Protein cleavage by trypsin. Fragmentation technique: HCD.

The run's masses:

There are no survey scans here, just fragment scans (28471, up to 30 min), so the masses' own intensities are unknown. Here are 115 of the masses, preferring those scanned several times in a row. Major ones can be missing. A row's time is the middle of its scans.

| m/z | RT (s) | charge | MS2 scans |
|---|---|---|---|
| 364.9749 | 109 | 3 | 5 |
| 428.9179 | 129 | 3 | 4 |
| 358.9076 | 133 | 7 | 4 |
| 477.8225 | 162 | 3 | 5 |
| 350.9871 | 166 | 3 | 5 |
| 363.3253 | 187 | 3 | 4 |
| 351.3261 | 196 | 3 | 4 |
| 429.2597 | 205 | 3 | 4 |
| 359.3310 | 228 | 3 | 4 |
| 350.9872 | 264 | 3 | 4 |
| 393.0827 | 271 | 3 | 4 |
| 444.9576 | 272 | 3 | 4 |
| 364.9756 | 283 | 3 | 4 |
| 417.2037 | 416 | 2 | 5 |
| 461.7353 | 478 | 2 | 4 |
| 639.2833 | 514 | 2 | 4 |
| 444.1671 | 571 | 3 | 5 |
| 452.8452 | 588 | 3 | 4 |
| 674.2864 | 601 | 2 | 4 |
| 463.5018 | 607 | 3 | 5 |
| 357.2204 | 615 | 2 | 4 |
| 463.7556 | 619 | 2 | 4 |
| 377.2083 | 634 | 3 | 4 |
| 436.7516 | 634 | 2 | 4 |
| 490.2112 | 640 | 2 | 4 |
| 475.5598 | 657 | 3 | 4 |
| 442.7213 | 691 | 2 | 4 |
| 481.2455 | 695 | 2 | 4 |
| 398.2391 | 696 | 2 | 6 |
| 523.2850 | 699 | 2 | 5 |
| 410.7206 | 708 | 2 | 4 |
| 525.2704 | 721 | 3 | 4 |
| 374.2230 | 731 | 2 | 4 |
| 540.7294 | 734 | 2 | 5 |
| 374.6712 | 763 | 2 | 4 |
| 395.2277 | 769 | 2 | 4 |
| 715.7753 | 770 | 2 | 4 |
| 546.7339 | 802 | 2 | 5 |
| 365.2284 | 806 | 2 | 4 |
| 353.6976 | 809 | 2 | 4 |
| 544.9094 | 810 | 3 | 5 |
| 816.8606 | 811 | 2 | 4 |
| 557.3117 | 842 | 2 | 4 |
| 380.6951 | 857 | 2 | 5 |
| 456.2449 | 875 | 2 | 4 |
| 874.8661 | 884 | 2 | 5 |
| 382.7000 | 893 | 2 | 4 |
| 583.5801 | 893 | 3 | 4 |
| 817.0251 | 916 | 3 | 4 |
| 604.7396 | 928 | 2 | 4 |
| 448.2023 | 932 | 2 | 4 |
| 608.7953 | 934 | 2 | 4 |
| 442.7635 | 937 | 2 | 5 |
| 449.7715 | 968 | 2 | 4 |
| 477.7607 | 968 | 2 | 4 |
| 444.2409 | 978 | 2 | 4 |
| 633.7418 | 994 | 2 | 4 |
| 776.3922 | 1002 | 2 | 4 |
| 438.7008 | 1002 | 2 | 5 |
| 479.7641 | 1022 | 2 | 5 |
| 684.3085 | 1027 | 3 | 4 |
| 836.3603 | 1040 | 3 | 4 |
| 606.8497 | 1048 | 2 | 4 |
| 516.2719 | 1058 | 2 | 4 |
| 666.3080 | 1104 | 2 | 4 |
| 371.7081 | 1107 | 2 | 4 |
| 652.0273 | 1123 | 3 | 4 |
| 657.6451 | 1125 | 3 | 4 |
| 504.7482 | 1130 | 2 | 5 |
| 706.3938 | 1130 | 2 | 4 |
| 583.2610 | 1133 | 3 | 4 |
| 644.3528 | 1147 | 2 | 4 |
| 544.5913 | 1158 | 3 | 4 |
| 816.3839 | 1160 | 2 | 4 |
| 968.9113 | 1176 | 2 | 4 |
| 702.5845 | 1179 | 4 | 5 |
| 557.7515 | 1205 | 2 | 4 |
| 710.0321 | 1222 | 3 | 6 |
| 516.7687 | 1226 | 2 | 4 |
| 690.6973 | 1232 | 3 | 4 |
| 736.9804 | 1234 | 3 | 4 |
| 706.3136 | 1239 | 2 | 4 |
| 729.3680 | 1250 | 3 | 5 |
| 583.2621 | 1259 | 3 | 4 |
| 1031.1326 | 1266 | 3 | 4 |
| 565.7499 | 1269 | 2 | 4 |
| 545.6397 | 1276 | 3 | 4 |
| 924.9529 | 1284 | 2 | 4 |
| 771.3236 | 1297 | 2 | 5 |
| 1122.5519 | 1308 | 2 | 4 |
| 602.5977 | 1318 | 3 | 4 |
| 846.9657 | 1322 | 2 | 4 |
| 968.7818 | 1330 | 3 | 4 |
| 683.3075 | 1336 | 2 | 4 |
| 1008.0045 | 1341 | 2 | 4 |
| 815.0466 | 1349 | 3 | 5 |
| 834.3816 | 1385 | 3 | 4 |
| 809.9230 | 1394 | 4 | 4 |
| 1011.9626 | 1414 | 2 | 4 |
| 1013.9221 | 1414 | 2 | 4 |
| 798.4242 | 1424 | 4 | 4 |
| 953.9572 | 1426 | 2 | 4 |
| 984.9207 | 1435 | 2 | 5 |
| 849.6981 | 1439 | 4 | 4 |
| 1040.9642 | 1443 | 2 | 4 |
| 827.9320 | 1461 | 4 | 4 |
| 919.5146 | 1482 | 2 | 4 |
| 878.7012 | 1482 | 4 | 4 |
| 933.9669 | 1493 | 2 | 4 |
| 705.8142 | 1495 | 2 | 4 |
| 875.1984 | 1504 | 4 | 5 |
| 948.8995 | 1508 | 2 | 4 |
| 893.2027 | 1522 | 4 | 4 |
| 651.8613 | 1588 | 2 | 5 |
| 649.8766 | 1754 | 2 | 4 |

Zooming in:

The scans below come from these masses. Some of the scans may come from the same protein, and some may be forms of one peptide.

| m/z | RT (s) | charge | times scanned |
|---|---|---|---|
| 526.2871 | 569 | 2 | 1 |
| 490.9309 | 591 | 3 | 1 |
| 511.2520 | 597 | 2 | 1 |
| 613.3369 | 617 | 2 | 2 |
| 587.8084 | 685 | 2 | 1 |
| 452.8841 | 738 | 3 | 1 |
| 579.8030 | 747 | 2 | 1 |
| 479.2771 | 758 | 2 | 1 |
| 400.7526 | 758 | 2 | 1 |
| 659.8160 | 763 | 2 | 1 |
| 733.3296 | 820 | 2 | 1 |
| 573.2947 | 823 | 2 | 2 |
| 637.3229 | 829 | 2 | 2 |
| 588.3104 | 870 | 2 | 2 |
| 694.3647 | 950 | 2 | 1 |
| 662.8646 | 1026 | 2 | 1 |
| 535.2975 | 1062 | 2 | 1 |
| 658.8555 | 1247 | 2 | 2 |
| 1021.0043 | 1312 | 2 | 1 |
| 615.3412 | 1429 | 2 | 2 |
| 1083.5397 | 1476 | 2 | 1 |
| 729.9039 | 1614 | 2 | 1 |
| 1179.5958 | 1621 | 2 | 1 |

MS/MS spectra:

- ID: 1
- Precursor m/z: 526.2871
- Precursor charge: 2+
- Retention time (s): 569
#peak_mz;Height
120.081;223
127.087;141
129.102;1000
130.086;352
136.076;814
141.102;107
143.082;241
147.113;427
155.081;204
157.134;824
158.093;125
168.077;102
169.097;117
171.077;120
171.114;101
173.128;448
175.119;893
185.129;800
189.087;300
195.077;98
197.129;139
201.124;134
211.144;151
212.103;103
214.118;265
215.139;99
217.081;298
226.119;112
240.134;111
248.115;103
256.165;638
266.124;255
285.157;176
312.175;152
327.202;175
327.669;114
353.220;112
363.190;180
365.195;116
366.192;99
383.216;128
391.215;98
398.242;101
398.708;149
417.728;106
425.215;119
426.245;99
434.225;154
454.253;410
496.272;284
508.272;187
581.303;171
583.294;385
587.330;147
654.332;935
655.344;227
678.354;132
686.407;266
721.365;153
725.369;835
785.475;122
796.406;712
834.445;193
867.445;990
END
Proposed sequence: ALAAAAEAAHR (prob. 99%)
Ion assignments: 867.445 = y9, 654.332 = y6, 175.119 = y1, 725.369 = y7, 157.134 = a2, 185.129 = b2, 796.406 = y8, 256.165 = b3, 454.253 = y4, 583.294 = y5, 214.118 = internal AAA, 143.082 = internal AA, 363.190 = y7^2, 285.157 = internal AAAA, 327.202 = b4, 434.225 = y9^2, 312.175 = y2, 398.708 = y8^2, 383.216 = y3, 158.093 = y1-NH3, 327.669 = y6^2, 398.242 = b5, 366.192 = y3-NH3

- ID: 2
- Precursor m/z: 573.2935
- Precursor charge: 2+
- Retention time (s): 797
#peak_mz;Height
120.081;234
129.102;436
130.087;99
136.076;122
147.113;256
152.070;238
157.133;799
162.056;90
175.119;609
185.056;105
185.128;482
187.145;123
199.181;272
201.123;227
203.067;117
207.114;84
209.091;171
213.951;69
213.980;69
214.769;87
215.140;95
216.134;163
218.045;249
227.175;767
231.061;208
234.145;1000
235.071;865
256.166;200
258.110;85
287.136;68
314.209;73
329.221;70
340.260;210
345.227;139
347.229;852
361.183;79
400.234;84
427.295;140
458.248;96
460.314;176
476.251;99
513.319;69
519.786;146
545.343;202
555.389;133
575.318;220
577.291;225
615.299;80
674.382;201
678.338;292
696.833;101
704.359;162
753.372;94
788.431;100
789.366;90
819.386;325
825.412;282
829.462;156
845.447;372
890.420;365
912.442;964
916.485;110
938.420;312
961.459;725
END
Proposed sequence: AIAADETLADR (prob. 99%)
Ion assignments: 157.133 = a2, 961.459 = y9, 175.119 = y1, 185.128 = b2, 890.420 = y8, 819.386 = y7, 575.318 = y5, 256.166 = b3, 704.359 = y6, 258.110 = internal AAD, 361.183 = y3

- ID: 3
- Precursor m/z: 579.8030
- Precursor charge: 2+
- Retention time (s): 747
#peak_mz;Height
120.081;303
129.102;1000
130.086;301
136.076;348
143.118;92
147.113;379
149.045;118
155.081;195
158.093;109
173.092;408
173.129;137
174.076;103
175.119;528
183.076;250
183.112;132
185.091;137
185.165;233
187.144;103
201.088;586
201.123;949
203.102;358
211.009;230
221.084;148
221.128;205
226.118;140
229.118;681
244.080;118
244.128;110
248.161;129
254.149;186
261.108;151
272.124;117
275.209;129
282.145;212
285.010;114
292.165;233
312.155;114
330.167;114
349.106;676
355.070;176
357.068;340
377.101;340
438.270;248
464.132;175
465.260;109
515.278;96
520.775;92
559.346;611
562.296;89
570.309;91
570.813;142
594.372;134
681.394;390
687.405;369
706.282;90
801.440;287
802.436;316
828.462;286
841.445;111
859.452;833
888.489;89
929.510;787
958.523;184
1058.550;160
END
Proposed sequence: EAVGDGAPTLTK (prob. 99%)
Ion assignments: 129.102 = y1-H2O, 859.452 = y9, 559.346 = y5, 201.088 = b2, 173.092 = a2, 147.113 = y1, 687.405 = y7, 802.436 = y8, 130.086 = y1-NH3, 183.076 = b2-H2O, 282.145 = b3-H2O, 958.523 = y10, 226.118 = internal GAP, 248.161 = y2, 272.124 = internal VGD, 841.445 = y9-H2O, 515.278 = y11^2

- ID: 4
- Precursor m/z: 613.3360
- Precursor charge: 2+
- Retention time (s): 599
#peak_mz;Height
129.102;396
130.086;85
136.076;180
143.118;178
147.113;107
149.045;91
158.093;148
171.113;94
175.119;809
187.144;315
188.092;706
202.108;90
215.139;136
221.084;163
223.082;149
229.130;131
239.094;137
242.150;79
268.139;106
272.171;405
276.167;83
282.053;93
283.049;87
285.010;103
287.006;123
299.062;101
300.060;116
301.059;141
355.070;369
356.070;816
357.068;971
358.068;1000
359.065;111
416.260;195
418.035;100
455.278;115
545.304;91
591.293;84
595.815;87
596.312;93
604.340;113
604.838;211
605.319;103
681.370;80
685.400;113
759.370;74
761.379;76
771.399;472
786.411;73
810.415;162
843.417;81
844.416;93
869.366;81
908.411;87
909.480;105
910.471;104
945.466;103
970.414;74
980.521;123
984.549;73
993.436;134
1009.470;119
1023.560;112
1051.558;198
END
Proposed sequence: GLQRPEEVAAR (prob. 99%)
Ion assignments: 175.119 = y1, 771.399 = y7, 1051.558 = b10, 416.260 = y4, 143.118 = a2, 810.415 = b7, 158.093 = y1-NH3, 229.130 = y2-NH3, 980.521 = b9, 455.278 = b4, 604.340 = precursor-H2O^2, 1023.560 = a10, 909.480 = b8, 910.471 = y8-NH3, 171.113 = b2, 545.304 = y5, 681.370 = b6, 242.150 = internal VAA

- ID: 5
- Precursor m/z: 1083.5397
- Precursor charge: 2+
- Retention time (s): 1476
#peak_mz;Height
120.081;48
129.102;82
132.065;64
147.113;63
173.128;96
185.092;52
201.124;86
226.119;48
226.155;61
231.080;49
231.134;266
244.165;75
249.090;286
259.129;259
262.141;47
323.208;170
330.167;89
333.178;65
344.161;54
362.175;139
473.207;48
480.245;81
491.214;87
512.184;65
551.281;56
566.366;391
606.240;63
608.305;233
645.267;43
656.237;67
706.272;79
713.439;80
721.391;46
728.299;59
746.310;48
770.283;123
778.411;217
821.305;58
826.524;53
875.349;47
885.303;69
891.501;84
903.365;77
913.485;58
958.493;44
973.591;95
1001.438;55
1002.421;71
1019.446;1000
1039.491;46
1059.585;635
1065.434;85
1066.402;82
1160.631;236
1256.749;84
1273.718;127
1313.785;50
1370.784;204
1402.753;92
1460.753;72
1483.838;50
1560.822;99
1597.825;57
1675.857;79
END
Proposed sequence: M(ox)TLEDGTELTPALGIGAFADK (prob. 99%)
Ion assignments: 1059.585 = y11, 249.090 = b2, 1160.631 = y12, 608.305 = y6, 778.411 = y8, 362.175 = b3, 1273.718 = y13, 1560.822 = y16, 1402.753 = y14, 491.214 = b4, 891.501 = y9, 129.102 = y1-H2O, 480.245 = y4, 1675.857 = y17, 333.178 = y3, 147.113 = y1, 606.240 = b5, 551.281 = y5, 344.161 = b3-H2O, 185.092 = b2-CH4SO, 231.080 = b2-H2O, 120.081 = immonium F, 746.310 = b7-H2O, 473.207 = b4-H2O, 262.141 = y2, 875.349 = b8-H2O, 721.391 = y7

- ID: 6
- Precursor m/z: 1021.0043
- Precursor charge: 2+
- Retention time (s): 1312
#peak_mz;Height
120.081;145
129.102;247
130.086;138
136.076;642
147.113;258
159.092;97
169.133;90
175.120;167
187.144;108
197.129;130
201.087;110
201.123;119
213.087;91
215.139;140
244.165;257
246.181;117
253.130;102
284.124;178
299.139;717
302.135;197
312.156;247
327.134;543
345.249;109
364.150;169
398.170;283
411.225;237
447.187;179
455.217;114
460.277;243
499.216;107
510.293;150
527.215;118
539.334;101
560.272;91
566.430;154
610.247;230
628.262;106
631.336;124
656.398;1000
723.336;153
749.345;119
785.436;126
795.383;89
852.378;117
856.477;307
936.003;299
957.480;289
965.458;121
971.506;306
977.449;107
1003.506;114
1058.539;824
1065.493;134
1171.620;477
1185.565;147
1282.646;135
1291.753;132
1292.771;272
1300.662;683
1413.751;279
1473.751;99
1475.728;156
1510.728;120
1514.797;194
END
Proposed sequence: YYAETIELSDAEPVDVVK (prob. 99%)
Ion assignments: 656.398 = y6, 1058.539 = y10, 299.139 = a2, 1300.662 = y12, 136.076 = immonium Y, 327.134 = b2, 1171.620 = y11, 856.477 = y8, 971.506 = y9, 398.170 = b3, 1413.751 = y13, 147.113 = y1, 129.102 = y1-H2O, 312.156 = internal PVD, 460.277 = y4, 411.225 = internal PVDV, 610.247 = b5-H2O, 302.135 = internal AET, 1514.797 = y14, 284.124 = internal AET-H2O, 364.150 = internal YAE, 723.336 = b6-H2O, 510.293 = internal PVDVV, 215.139 = internal TI, 130.086 = y1-NH3, 1282.646 = y12-H2O, 197.129 = internal PV, 785.436 = y7, 965.458 = b8-H2O, 201.123 = internal LS, 527.215 = b4, 852.378 = b7-H2O, 246.181 = y2, 201.087 = internal AE, 345.249 = y3, 187.144 = internal TI-CO, 499.216 = a4, 628.262 = b5, 169.133 = internal PV-CO

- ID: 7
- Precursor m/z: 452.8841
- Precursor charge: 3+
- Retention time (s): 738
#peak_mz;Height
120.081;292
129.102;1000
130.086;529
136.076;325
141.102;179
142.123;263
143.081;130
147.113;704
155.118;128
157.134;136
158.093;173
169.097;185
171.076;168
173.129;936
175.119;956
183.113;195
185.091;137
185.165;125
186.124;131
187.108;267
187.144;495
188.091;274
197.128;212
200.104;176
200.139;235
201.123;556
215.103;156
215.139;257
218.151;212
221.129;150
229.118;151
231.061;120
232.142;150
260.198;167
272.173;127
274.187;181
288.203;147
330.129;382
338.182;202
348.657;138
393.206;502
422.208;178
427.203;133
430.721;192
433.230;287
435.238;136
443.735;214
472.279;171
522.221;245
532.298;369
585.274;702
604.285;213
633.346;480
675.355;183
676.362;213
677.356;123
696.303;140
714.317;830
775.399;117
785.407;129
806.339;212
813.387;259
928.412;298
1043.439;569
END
Proposed sequence: ITVDDVEGTHDR (prob. 99%)
Ion assignments: 175.119 = y1, 714.317 = y6, 585.274 = y5, 1043.439 = y9, 187.144 = a2, 330.129 = internal VDD, 928.412 = y8, 813.387 = y7, 215.139 = b2, 522.221 = y9^2, 197.128 = b2-H2O, 158.093 = y1-NH3, 696.303 = y6-H2O, 348.657 = y6-H2O^2, 427.203 = y3

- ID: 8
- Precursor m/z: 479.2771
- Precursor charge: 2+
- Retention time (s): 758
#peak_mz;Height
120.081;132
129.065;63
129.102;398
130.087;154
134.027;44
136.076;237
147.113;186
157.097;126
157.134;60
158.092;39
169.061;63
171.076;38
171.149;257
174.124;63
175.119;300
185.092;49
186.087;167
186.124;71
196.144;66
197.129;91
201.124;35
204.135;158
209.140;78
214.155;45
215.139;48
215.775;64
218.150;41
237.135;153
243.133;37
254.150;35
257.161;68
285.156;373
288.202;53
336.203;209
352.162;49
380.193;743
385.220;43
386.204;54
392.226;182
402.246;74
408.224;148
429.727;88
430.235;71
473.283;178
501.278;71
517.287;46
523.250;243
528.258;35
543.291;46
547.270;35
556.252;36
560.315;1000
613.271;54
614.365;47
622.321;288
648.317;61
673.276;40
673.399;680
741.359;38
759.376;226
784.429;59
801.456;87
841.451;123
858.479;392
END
Proposed sequence: VGQISANIR (prob. 99%)
Ion assignments: 560.315 = y5, 673.399 = y6, 129.102 = a2, 858.479 = y8, 285.156 = b3, 175.119 = y1, 392.226 = y7-H2O^2, 473.283 = y4, 186.087 = internal GQ, 157.097 = b2, 841.451 = y8-NH3, 801.456 = y7, 402.246 = y3, 257.161 = a3, 784.429 = y7-NH3, 386.204 = internal GQIS, 288.202 = y2, 543.291 = y5-NH3, 385.220 = y3-NH3, 158.092 = y1-NH3, 201.124 = internal IS

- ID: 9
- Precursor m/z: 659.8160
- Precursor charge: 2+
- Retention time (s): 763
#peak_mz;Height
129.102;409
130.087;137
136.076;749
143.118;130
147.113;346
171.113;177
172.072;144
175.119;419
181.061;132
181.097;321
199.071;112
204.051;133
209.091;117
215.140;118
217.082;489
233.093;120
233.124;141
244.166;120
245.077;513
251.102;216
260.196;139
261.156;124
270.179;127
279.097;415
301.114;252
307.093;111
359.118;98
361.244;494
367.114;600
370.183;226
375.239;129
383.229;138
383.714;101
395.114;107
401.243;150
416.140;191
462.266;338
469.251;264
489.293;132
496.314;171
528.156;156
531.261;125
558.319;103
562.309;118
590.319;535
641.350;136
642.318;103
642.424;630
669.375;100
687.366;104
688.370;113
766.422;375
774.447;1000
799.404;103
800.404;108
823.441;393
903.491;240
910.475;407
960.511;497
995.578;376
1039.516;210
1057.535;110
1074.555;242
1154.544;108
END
Proposed sequence: DENGEIAQSSLR (prob. 99%)
Ion assignments: 774.447 = y7, 590.319 = y5, 245.077 = b2, 960.511 = y9, 217.082 = a2, 175.119 = y1, 462.266 = y4, 301.114 = internal ENG, 1074.555 = y10, 903.491 = y8, 416.140 = b4, 528.156 = b5-NH3, 375.239 = y3, 1057.535 = y10-NH3, 359.118 = b3

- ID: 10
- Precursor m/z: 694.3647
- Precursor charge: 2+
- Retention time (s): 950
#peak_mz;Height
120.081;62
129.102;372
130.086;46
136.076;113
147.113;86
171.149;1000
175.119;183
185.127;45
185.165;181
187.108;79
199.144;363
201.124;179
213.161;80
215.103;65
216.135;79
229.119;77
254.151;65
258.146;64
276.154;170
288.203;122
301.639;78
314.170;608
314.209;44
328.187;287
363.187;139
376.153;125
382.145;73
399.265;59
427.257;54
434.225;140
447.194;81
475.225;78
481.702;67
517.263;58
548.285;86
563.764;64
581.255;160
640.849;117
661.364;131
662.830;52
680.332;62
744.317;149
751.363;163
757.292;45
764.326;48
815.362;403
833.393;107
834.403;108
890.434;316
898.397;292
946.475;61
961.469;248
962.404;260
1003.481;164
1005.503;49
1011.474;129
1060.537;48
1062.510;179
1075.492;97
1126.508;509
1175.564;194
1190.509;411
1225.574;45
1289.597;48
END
Proposed sequence: VIDVAGGDLGSSAAR (prob. 99%)
Ion assignments: 890.434 = y10, 328.187 = b3, 961.469 = y11, 1175.564 = y13, 175.119 = y1, 185.165 = a2, 661.364 = y7, 548.285 = y6, 213.161 = b2, 427.257 = b4, 1060.537 = y12
Further peaks fit a co-eluting peptide: VVDLM(ox)AYM(ox)ASKE (2+, m/z 694.83): 199.144 = b2, 276.154 = y2, 314.170 = b3, 363.187 = y3, 434.225 = y4, 815.362 = y7, 1190.509 = y10

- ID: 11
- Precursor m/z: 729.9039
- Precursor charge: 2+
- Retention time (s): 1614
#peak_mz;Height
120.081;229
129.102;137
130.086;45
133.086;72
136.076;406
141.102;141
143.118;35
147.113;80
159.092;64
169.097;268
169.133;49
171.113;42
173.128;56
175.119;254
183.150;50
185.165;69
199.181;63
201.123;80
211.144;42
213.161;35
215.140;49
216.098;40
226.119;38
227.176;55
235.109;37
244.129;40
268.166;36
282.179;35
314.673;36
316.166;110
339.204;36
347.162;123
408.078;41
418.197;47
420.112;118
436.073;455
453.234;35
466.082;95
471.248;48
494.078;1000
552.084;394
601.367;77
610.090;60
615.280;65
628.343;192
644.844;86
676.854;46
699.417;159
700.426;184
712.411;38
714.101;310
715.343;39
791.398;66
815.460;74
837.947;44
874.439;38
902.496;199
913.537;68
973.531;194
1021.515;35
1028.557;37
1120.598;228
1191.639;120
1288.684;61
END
Proposed sequence: VAPAFASDVAELLR (prob. 99%)
Ion assignments: 175.119 = y1, 120.081 = immonium F, 1120.598 = y10, 902.496 = y8, 973.531 = y9, 700.426 = y6, 1191.639 = y11, 316.166 = internal PAF, 644.844 = y12^2, 601.367 = y5, 815.460 = y7, 1288.684 = y12, 171.113 = b2, 339.204 = b4, 268.166 = b3, 143.118 = a2

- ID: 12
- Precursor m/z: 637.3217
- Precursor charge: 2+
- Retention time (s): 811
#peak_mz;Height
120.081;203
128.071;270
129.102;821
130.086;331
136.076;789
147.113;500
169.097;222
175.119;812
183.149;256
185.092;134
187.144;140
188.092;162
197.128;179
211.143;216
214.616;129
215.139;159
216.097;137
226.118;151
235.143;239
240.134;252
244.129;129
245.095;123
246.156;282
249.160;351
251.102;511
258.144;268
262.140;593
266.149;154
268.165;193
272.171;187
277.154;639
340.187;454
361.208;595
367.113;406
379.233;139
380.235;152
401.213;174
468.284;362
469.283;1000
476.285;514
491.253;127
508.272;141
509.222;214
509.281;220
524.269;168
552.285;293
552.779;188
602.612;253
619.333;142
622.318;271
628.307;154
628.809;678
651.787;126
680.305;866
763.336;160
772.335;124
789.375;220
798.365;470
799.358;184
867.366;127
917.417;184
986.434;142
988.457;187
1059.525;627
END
Proposed sequence: LTAAQDDLEAAR (prob. 99%)
Ion assignments: 175.119 = y1, 628.809 = precursor-NH3^2, 246.156 = y2, 789.375 = y7, 268.165 = b3-H2O, 197.128 = b2-H2O, 215.139 = b2, 226.118 = internal TAA-H2O, 187.144 = a2, 244.129 = internal TAA

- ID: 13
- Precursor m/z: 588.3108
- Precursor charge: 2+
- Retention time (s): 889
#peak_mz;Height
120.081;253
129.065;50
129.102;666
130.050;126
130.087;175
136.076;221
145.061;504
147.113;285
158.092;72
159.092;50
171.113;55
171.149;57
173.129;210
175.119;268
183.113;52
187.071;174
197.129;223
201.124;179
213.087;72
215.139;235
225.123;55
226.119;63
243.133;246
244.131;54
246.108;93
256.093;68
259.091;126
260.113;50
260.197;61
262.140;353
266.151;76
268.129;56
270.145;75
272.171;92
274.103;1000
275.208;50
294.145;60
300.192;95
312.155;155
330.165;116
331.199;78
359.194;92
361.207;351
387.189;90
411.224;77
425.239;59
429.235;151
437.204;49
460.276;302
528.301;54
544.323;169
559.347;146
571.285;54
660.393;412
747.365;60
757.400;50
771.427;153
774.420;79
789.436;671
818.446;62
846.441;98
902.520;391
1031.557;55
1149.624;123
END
Proposed sequence: SGEIETVVVDK (prob. 99%)
Ion assignments: 274.103 = b3, 789.436 = y7, 129.102 = y1-H2O, 145.061 = b2, 660.393 = y6, 902.520 = y8, 262.140 = y2, 361.207 = y3, 460.276 = y4, 147.113 = y1, 243.133 = internal EI, 215.139 = internal EI-CO, 173.129 = internal TV-CO, 201.124 = internal TV, 130.087 = y1-NH3, 187.071 = internal GE, 312.155 = internal ETV-H2O, 771.427 = y7-H2O, 429.235 = internal ETVV, 559.347 = y5, 330.165 = internal ETV, 300.192 = internal TVV, 246.108 = a3, 359.194 = a4, 387.189 = b4, 256.093 = b3-H2O, 1031.557 = y9, 225.123 = internal EI-H2O, 244.131 = y2-H2O, 183.113 = internal TV-H2O

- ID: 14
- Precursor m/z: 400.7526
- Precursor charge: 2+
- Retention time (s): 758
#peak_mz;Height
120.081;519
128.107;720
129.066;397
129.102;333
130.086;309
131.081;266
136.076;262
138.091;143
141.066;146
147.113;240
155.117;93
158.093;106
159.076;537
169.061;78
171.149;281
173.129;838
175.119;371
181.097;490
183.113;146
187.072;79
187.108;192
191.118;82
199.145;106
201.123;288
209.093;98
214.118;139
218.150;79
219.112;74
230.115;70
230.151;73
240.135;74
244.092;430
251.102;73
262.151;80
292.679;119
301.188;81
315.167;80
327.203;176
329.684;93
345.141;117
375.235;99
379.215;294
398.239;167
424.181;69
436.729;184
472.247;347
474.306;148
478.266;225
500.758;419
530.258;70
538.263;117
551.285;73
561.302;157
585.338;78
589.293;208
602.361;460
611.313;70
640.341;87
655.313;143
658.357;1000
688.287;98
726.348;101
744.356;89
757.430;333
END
Proposed sequence: VVQVLSR (prob. 90%)
Ion assignments: 602.361 = y5, 175.119 = y1, 171.149 = a2, 327.203 = b3, 474.306 = y4, 292.679 = y5-H2O^2, 158.093 = y1-NH3, 199.145 = b2, 375.235 = y3, 262.151 = y2, 585.338 = y5-NH3

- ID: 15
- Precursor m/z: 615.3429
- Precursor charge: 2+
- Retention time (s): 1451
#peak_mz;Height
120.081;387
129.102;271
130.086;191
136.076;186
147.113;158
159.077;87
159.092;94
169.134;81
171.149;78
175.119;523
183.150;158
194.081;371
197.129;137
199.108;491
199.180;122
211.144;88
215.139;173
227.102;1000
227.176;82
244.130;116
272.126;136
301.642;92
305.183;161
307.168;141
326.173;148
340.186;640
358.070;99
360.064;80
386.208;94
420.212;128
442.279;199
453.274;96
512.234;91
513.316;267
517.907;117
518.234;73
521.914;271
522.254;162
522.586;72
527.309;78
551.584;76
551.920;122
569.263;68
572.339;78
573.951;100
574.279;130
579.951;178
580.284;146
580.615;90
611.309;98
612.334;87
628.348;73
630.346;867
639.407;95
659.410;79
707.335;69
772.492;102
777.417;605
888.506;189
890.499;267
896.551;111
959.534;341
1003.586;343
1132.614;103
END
Proposed sequence: PELLFPLDSAK (prob. 99%)
Ion assignments: 227.102 = b2, 630.346 = y6, 340.186 = b3, 777.417 = y7, 199.108 = a2, 120.081 = immonium F, 1003.586 = y9, 129.102 = y1-H2O, 890.499 = y8, 130.086 = y1-NH3, 305.183 = y3, 183.150 = internal PL-CO, 147.113 = y1, 326.173 = internal PLD, 307.168 = y6-NH3^2, 420.212 = y4, 199.180 = internal LL-CO, 1132.614 = y10, 453.274 = b4, 211.144 = internal PL, 612.334 = y6-H2O, 159.077 = internal SA, 227.176 = internal LL

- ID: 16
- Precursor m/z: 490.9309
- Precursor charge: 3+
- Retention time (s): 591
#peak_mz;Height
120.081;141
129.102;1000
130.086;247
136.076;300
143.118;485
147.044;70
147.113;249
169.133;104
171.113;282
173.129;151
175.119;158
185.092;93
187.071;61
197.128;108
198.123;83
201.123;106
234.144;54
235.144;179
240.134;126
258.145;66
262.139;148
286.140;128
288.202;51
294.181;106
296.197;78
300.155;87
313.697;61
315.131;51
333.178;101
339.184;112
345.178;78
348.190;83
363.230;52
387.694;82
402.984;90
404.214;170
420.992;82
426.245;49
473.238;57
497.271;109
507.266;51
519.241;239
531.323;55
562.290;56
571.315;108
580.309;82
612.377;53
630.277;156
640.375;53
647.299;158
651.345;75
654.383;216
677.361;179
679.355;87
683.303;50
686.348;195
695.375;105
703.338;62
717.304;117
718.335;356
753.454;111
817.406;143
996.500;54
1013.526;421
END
Proposed sequence: ISEKPVVAQDAADK (prob. 99%)
Ion assignments: 129.102 = y1-H2O, 1013.526 = y10, 718.335 = y7, 147.113 = y1, 130.086 = y1-NH3, 519.241 = y5, 654.383 = b6, 404.214 = y4, 647.299 = y6, 630.277 = y6-NH3, 173.129 = a2, 262.139 = y2, 817.406 = y8, 753.454 = b7, 571.315 = y11^2, 201.123 = b2, 333.178 = y3, 679.355 = y13^2, 345.178 = internal SEK, 296.197 = internal PVV, 996.500 = y10-NH3, 507.266 = y10^2, 315.131 = internal AQD

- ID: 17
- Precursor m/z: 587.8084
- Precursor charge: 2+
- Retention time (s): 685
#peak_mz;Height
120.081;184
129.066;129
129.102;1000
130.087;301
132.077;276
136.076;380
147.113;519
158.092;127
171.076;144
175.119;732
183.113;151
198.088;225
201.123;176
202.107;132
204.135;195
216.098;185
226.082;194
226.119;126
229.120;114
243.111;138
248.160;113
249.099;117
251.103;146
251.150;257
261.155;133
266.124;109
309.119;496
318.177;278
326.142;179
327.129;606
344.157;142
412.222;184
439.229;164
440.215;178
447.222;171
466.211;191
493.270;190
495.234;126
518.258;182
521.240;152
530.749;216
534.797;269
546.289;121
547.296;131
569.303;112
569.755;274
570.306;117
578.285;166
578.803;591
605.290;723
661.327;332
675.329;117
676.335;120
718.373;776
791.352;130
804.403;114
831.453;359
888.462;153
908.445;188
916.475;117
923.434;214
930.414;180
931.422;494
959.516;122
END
Proposed sequence: QSQILSAEGNK (prob. 99%)
Ion assignments: 129.102 = y1-H2O, 718.373 = y7, 605.290 = y6, 327.129 = b3-NH3, 578.803 = precursor-H2O^2, 147.113 = y1, 831.453 = y8, 130.087 = y1-NH3, 318.177 = y3, 198.088 = b2-H2O, 216.098 = b2, 518.258 = y5, 326.142 = b3-H2O, 440.215 = b4-NH3, 447.222 = y4, 439.229 = b4-H2O, 344.157 = b3, 261.155 = y2, 959.516 = y9

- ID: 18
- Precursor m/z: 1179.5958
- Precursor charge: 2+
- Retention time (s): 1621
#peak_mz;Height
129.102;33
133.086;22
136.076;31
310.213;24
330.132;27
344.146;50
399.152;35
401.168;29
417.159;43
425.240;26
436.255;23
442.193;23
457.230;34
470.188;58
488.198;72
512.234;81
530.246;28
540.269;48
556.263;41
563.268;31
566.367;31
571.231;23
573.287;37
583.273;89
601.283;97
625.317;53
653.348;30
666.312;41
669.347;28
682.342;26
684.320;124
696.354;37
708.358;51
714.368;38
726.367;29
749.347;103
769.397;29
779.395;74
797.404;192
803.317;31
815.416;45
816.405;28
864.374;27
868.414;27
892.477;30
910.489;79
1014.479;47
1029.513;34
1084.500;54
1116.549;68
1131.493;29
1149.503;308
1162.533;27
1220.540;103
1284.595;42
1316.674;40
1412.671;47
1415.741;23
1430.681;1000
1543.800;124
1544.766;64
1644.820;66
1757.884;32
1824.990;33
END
Proposed sequence: ASVDDILTIPLAPSTDWTDAEK (prob. 90%)
Ion assignments: 1430.681 = y13, 1149.503 = y10, 797.404 = b8-H2O, 1220.540 = y11, 749.347 = y6, 601.283 = b6, 583.273 = b6-H2O, 910.489 = b9-H2O, 488.198 = b5, 1644.820 = y15, 470.188 = b5-H2O, 344.146 = internal DDI, 1412.671 = y13-H2O, 815.416 = b8, 417.159 = internal SVDD, 714.368 = b7, 573.287 = a6, 696.354 = b7-H2O, 457.230 = internal DDIL, 129.102 = y1-H2O, 1757.884 = y16, 563.268 = y5, 401.168 = internal PSTD, 1131.493 = y10-H2O, 330.132 = internal VDD, 864.374 = y7

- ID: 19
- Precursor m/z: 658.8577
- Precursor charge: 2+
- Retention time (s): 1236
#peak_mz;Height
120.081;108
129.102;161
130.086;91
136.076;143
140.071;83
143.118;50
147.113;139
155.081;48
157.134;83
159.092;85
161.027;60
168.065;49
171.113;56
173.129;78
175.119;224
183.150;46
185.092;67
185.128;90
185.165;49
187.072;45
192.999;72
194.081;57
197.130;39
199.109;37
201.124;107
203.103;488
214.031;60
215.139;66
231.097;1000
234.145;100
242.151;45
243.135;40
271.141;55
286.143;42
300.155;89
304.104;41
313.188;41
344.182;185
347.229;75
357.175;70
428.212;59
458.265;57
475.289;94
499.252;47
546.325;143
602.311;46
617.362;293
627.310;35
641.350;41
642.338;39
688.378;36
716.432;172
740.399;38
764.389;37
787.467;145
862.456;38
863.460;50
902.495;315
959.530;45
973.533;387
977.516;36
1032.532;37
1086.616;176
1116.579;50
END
Proposed sequence: TEIADAVAAQLSK (prob. 99%)
Ion assignments: 231.097 = b2, 203.103 = a2, 973.533 = y10, 902.495 = y9, 617.362 = y6, 344.182 = b3, 1086.616 = y11, 716.432 = y7, 129.102 = y1-H2O, 787.467 = y8, 546.325 = y5, 147.113 = y1, 201.124 = internal LS, 234.145 = y2, 475.289 = y4, 130.086 = y1-NH3, 185.128 = internal IA, 300.155 = internal IAD, 157.134 = internal IA-CO, 173.129 = internal LS-CO, 347.229 = y3, 357.175 = internal ADAV, 215.139 = internal EI-CO, 458.265 = y4-NH3, 171.113 = internal AV, 271.141 = internal AAQ, 143.118 = internal AV-CO, 187.072 = internal AD, 242.151 = internal QL, 286.143 = internal DAV, 313.188 = internal AQL, 243.135 = internal EI

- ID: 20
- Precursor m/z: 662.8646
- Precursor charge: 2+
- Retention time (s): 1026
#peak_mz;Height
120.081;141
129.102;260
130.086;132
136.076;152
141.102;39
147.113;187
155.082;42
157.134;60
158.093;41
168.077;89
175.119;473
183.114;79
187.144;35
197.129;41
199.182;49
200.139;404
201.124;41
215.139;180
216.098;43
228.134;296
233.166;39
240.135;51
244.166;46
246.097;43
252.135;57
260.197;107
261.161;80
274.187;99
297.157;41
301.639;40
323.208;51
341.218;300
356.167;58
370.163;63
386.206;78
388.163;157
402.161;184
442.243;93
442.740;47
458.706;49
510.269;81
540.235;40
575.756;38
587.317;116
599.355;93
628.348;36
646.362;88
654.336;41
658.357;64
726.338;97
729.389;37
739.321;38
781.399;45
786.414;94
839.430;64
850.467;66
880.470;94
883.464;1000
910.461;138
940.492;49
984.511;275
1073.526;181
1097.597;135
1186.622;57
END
Proposed sequence: NLLTPGAAPEVSR (prob. 98%)
Ion assignments: 883.464 = y9, 175.119 = y1, 200.139 = a2, 341.218 = b3, 228.134 = b2, 984.511 = y10, 215.139 = internal LT, 1097.597 = y11, 587.317 = y5, 786.414 = y8, 658.357 = y6, 240.135 = internal AAP, 323.208 = b3-H2O, 155.082 = internal PG, 197.129 = internal LT-H2O, 158.093 = y1-NH3, 297.157 = internal PGAA, 729.389 = y7, 187.144 = internal LT-CO

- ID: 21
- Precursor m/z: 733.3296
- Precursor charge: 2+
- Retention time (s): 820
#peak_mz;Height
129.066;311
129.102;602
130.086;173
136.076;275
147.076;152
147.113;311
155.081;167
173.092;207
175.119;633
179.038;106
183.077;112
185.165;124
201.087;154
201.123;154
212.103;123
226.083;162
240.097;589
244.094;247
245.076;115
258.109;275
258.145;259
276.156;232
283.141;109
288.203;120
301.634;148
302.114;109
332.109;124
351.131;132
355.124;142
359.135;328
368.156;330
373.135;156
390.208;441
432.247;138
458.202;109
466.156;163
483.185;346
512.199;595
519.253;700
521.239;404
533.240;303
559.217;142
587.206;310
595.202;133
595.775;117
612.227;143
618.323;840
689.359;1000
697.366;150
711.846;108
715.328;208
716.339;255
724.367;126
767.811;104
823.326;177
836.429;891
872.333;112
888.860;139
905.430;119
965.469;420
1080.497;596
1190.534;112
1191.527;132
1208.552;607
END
Proposed sequence: EQQDEFAVESQR (prob. 99%)
Ion assignments: 689.359 = y6, 836.429 = y7, 618.323 = y5, 519.253 = y4, 175.119 = y1, 1208.552 = y10, 1080.497 = y9, 240.097 = b2-H2O, 390.208 = y3, 965.469 = y8, 483.185 = b4-H2O, 368.156 = b3-H2O, 258.109 = b2, 244.094 = internal QD, 373.135 = internal QDE, 612.227 = b5-H2O, 355.124 = internal QDE-H2O, 1191.527 = y10-NH3, 595.775 = y10-H2O^2, 245.076 = internal DE, 1190.534 = y10-H2O

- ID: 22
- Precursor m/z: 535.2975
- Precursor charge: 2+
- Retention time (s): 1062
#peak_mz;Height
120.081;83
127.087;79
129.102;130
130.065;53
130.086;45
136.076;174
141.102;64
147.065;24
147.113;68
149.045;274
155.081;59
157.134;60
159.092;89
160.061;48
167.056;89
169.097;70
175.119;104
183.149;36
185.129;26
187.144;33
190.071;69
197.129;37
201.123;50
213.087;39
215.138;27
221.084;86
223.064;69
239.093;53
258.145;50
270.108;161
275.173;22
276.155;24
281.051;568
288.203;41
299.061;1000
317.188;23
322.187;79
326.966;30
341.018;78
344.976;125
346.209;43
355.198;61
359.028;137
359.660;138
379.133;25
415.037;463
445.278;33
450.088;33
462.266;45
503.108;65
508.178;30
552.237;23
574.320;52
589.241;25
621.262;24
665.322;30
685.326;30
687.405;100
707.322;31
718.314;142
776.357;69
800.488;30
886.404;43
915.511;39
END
Proposed sequence: GPDILEVAQK (prob. 90%)
Ion assignments: 270.108 = b3, 129.102 = y1-H2O, 687.405 = y6, 127.087 = a2, 147.113 = y1, 155.081 = b2, 574.320 = y5, 258.145 = y2-NH3, 130.086 = y1-NH3, 346.209 = y3, 915.511 = y8, 445.278 = y4, 800.488 = y7, 275.173 = y2

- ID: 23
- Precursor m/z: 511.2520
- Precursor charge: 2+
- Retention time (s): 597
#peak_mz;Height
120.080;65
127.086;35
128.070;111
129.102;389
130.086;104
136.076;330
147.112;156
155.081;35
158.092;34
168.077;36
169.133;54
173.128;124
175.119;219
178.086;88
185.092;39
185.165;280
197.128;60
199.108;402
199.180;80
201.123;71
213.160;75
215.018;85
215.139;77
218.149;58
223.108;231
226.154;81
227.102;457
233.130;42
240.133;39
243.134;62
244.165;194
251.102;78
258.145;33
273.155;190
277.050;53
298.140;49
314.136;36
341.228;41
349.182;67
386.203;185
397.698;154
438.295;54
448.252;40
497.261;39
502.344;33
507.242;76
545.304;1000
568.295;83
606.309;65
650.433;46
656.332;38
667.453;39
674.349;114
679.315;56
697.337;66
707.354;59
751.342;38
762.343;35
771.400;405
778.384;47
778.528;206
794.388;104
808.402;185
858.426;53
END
Proposed sequence: YSPEPVSSR (prob. 99%)
Ion assignments: 545.304 = y5, 771.400 = y7, 136.076 = immonium Y, 223.108 = a2, 175.119 = y1, 273.155 = y5^2, 386.203 = y7^2, 674.349 = y6, 251.102 = b2, 349.182 = y3, 858.426 = y8, 448.252 = y4, 656.332 = y6-H2O, 314.136 = internal SPE, 158.092 = y1-NH3

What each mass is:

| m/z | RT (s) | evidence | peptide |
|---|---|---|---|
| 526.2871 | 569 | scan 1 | ALAAAAEAAHR |
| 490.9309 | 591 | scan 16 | ISEKPVVAQDAADK |
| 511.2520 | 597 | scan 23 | YSPEPVSSR |
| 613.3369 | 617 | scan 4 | GLQRPEEVAAR |
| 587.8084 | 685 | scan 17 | QSQILSAEGNK |
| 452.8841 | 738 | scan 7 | ITVDDVEGTHDR |
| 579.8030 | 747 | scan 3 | EAVGDGAPTLTK |
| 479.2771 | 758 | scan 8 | VGQISANIR |
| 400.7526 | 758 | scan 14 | VVQVLSR |
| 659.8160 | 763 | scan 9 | DENGEIAQSSLR |
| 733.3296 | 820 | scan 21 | EQQDEFAVESQR |
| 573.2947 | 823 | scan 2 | AIAADETLADR |
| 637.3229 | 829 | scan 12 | LTAAQDDLEAAR |
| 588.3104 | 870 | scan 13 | SGEIETVVVDK |
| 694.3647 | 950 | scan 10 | VIDVAGGDLGSSAAR |
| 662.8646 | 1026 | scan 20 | NLLTPGAAPEVSR |
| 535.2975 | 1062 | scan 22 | GPDILEVAQK |
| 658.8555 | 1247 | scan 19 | TEIADAVAAQLSK |
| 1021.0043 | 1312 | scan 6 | YYAETIELSDAEPVDVVK |
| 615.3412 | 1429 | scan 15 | PELLFPLDSAK |
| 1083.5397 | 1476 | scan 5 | M(ox)TLEDGTELTPALGIGAFADK |
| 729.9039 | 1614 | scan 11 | VAPAFASDVAELLR |
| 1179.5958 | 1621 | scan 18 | ASVDDILTIPLAPSTDWTDAEK |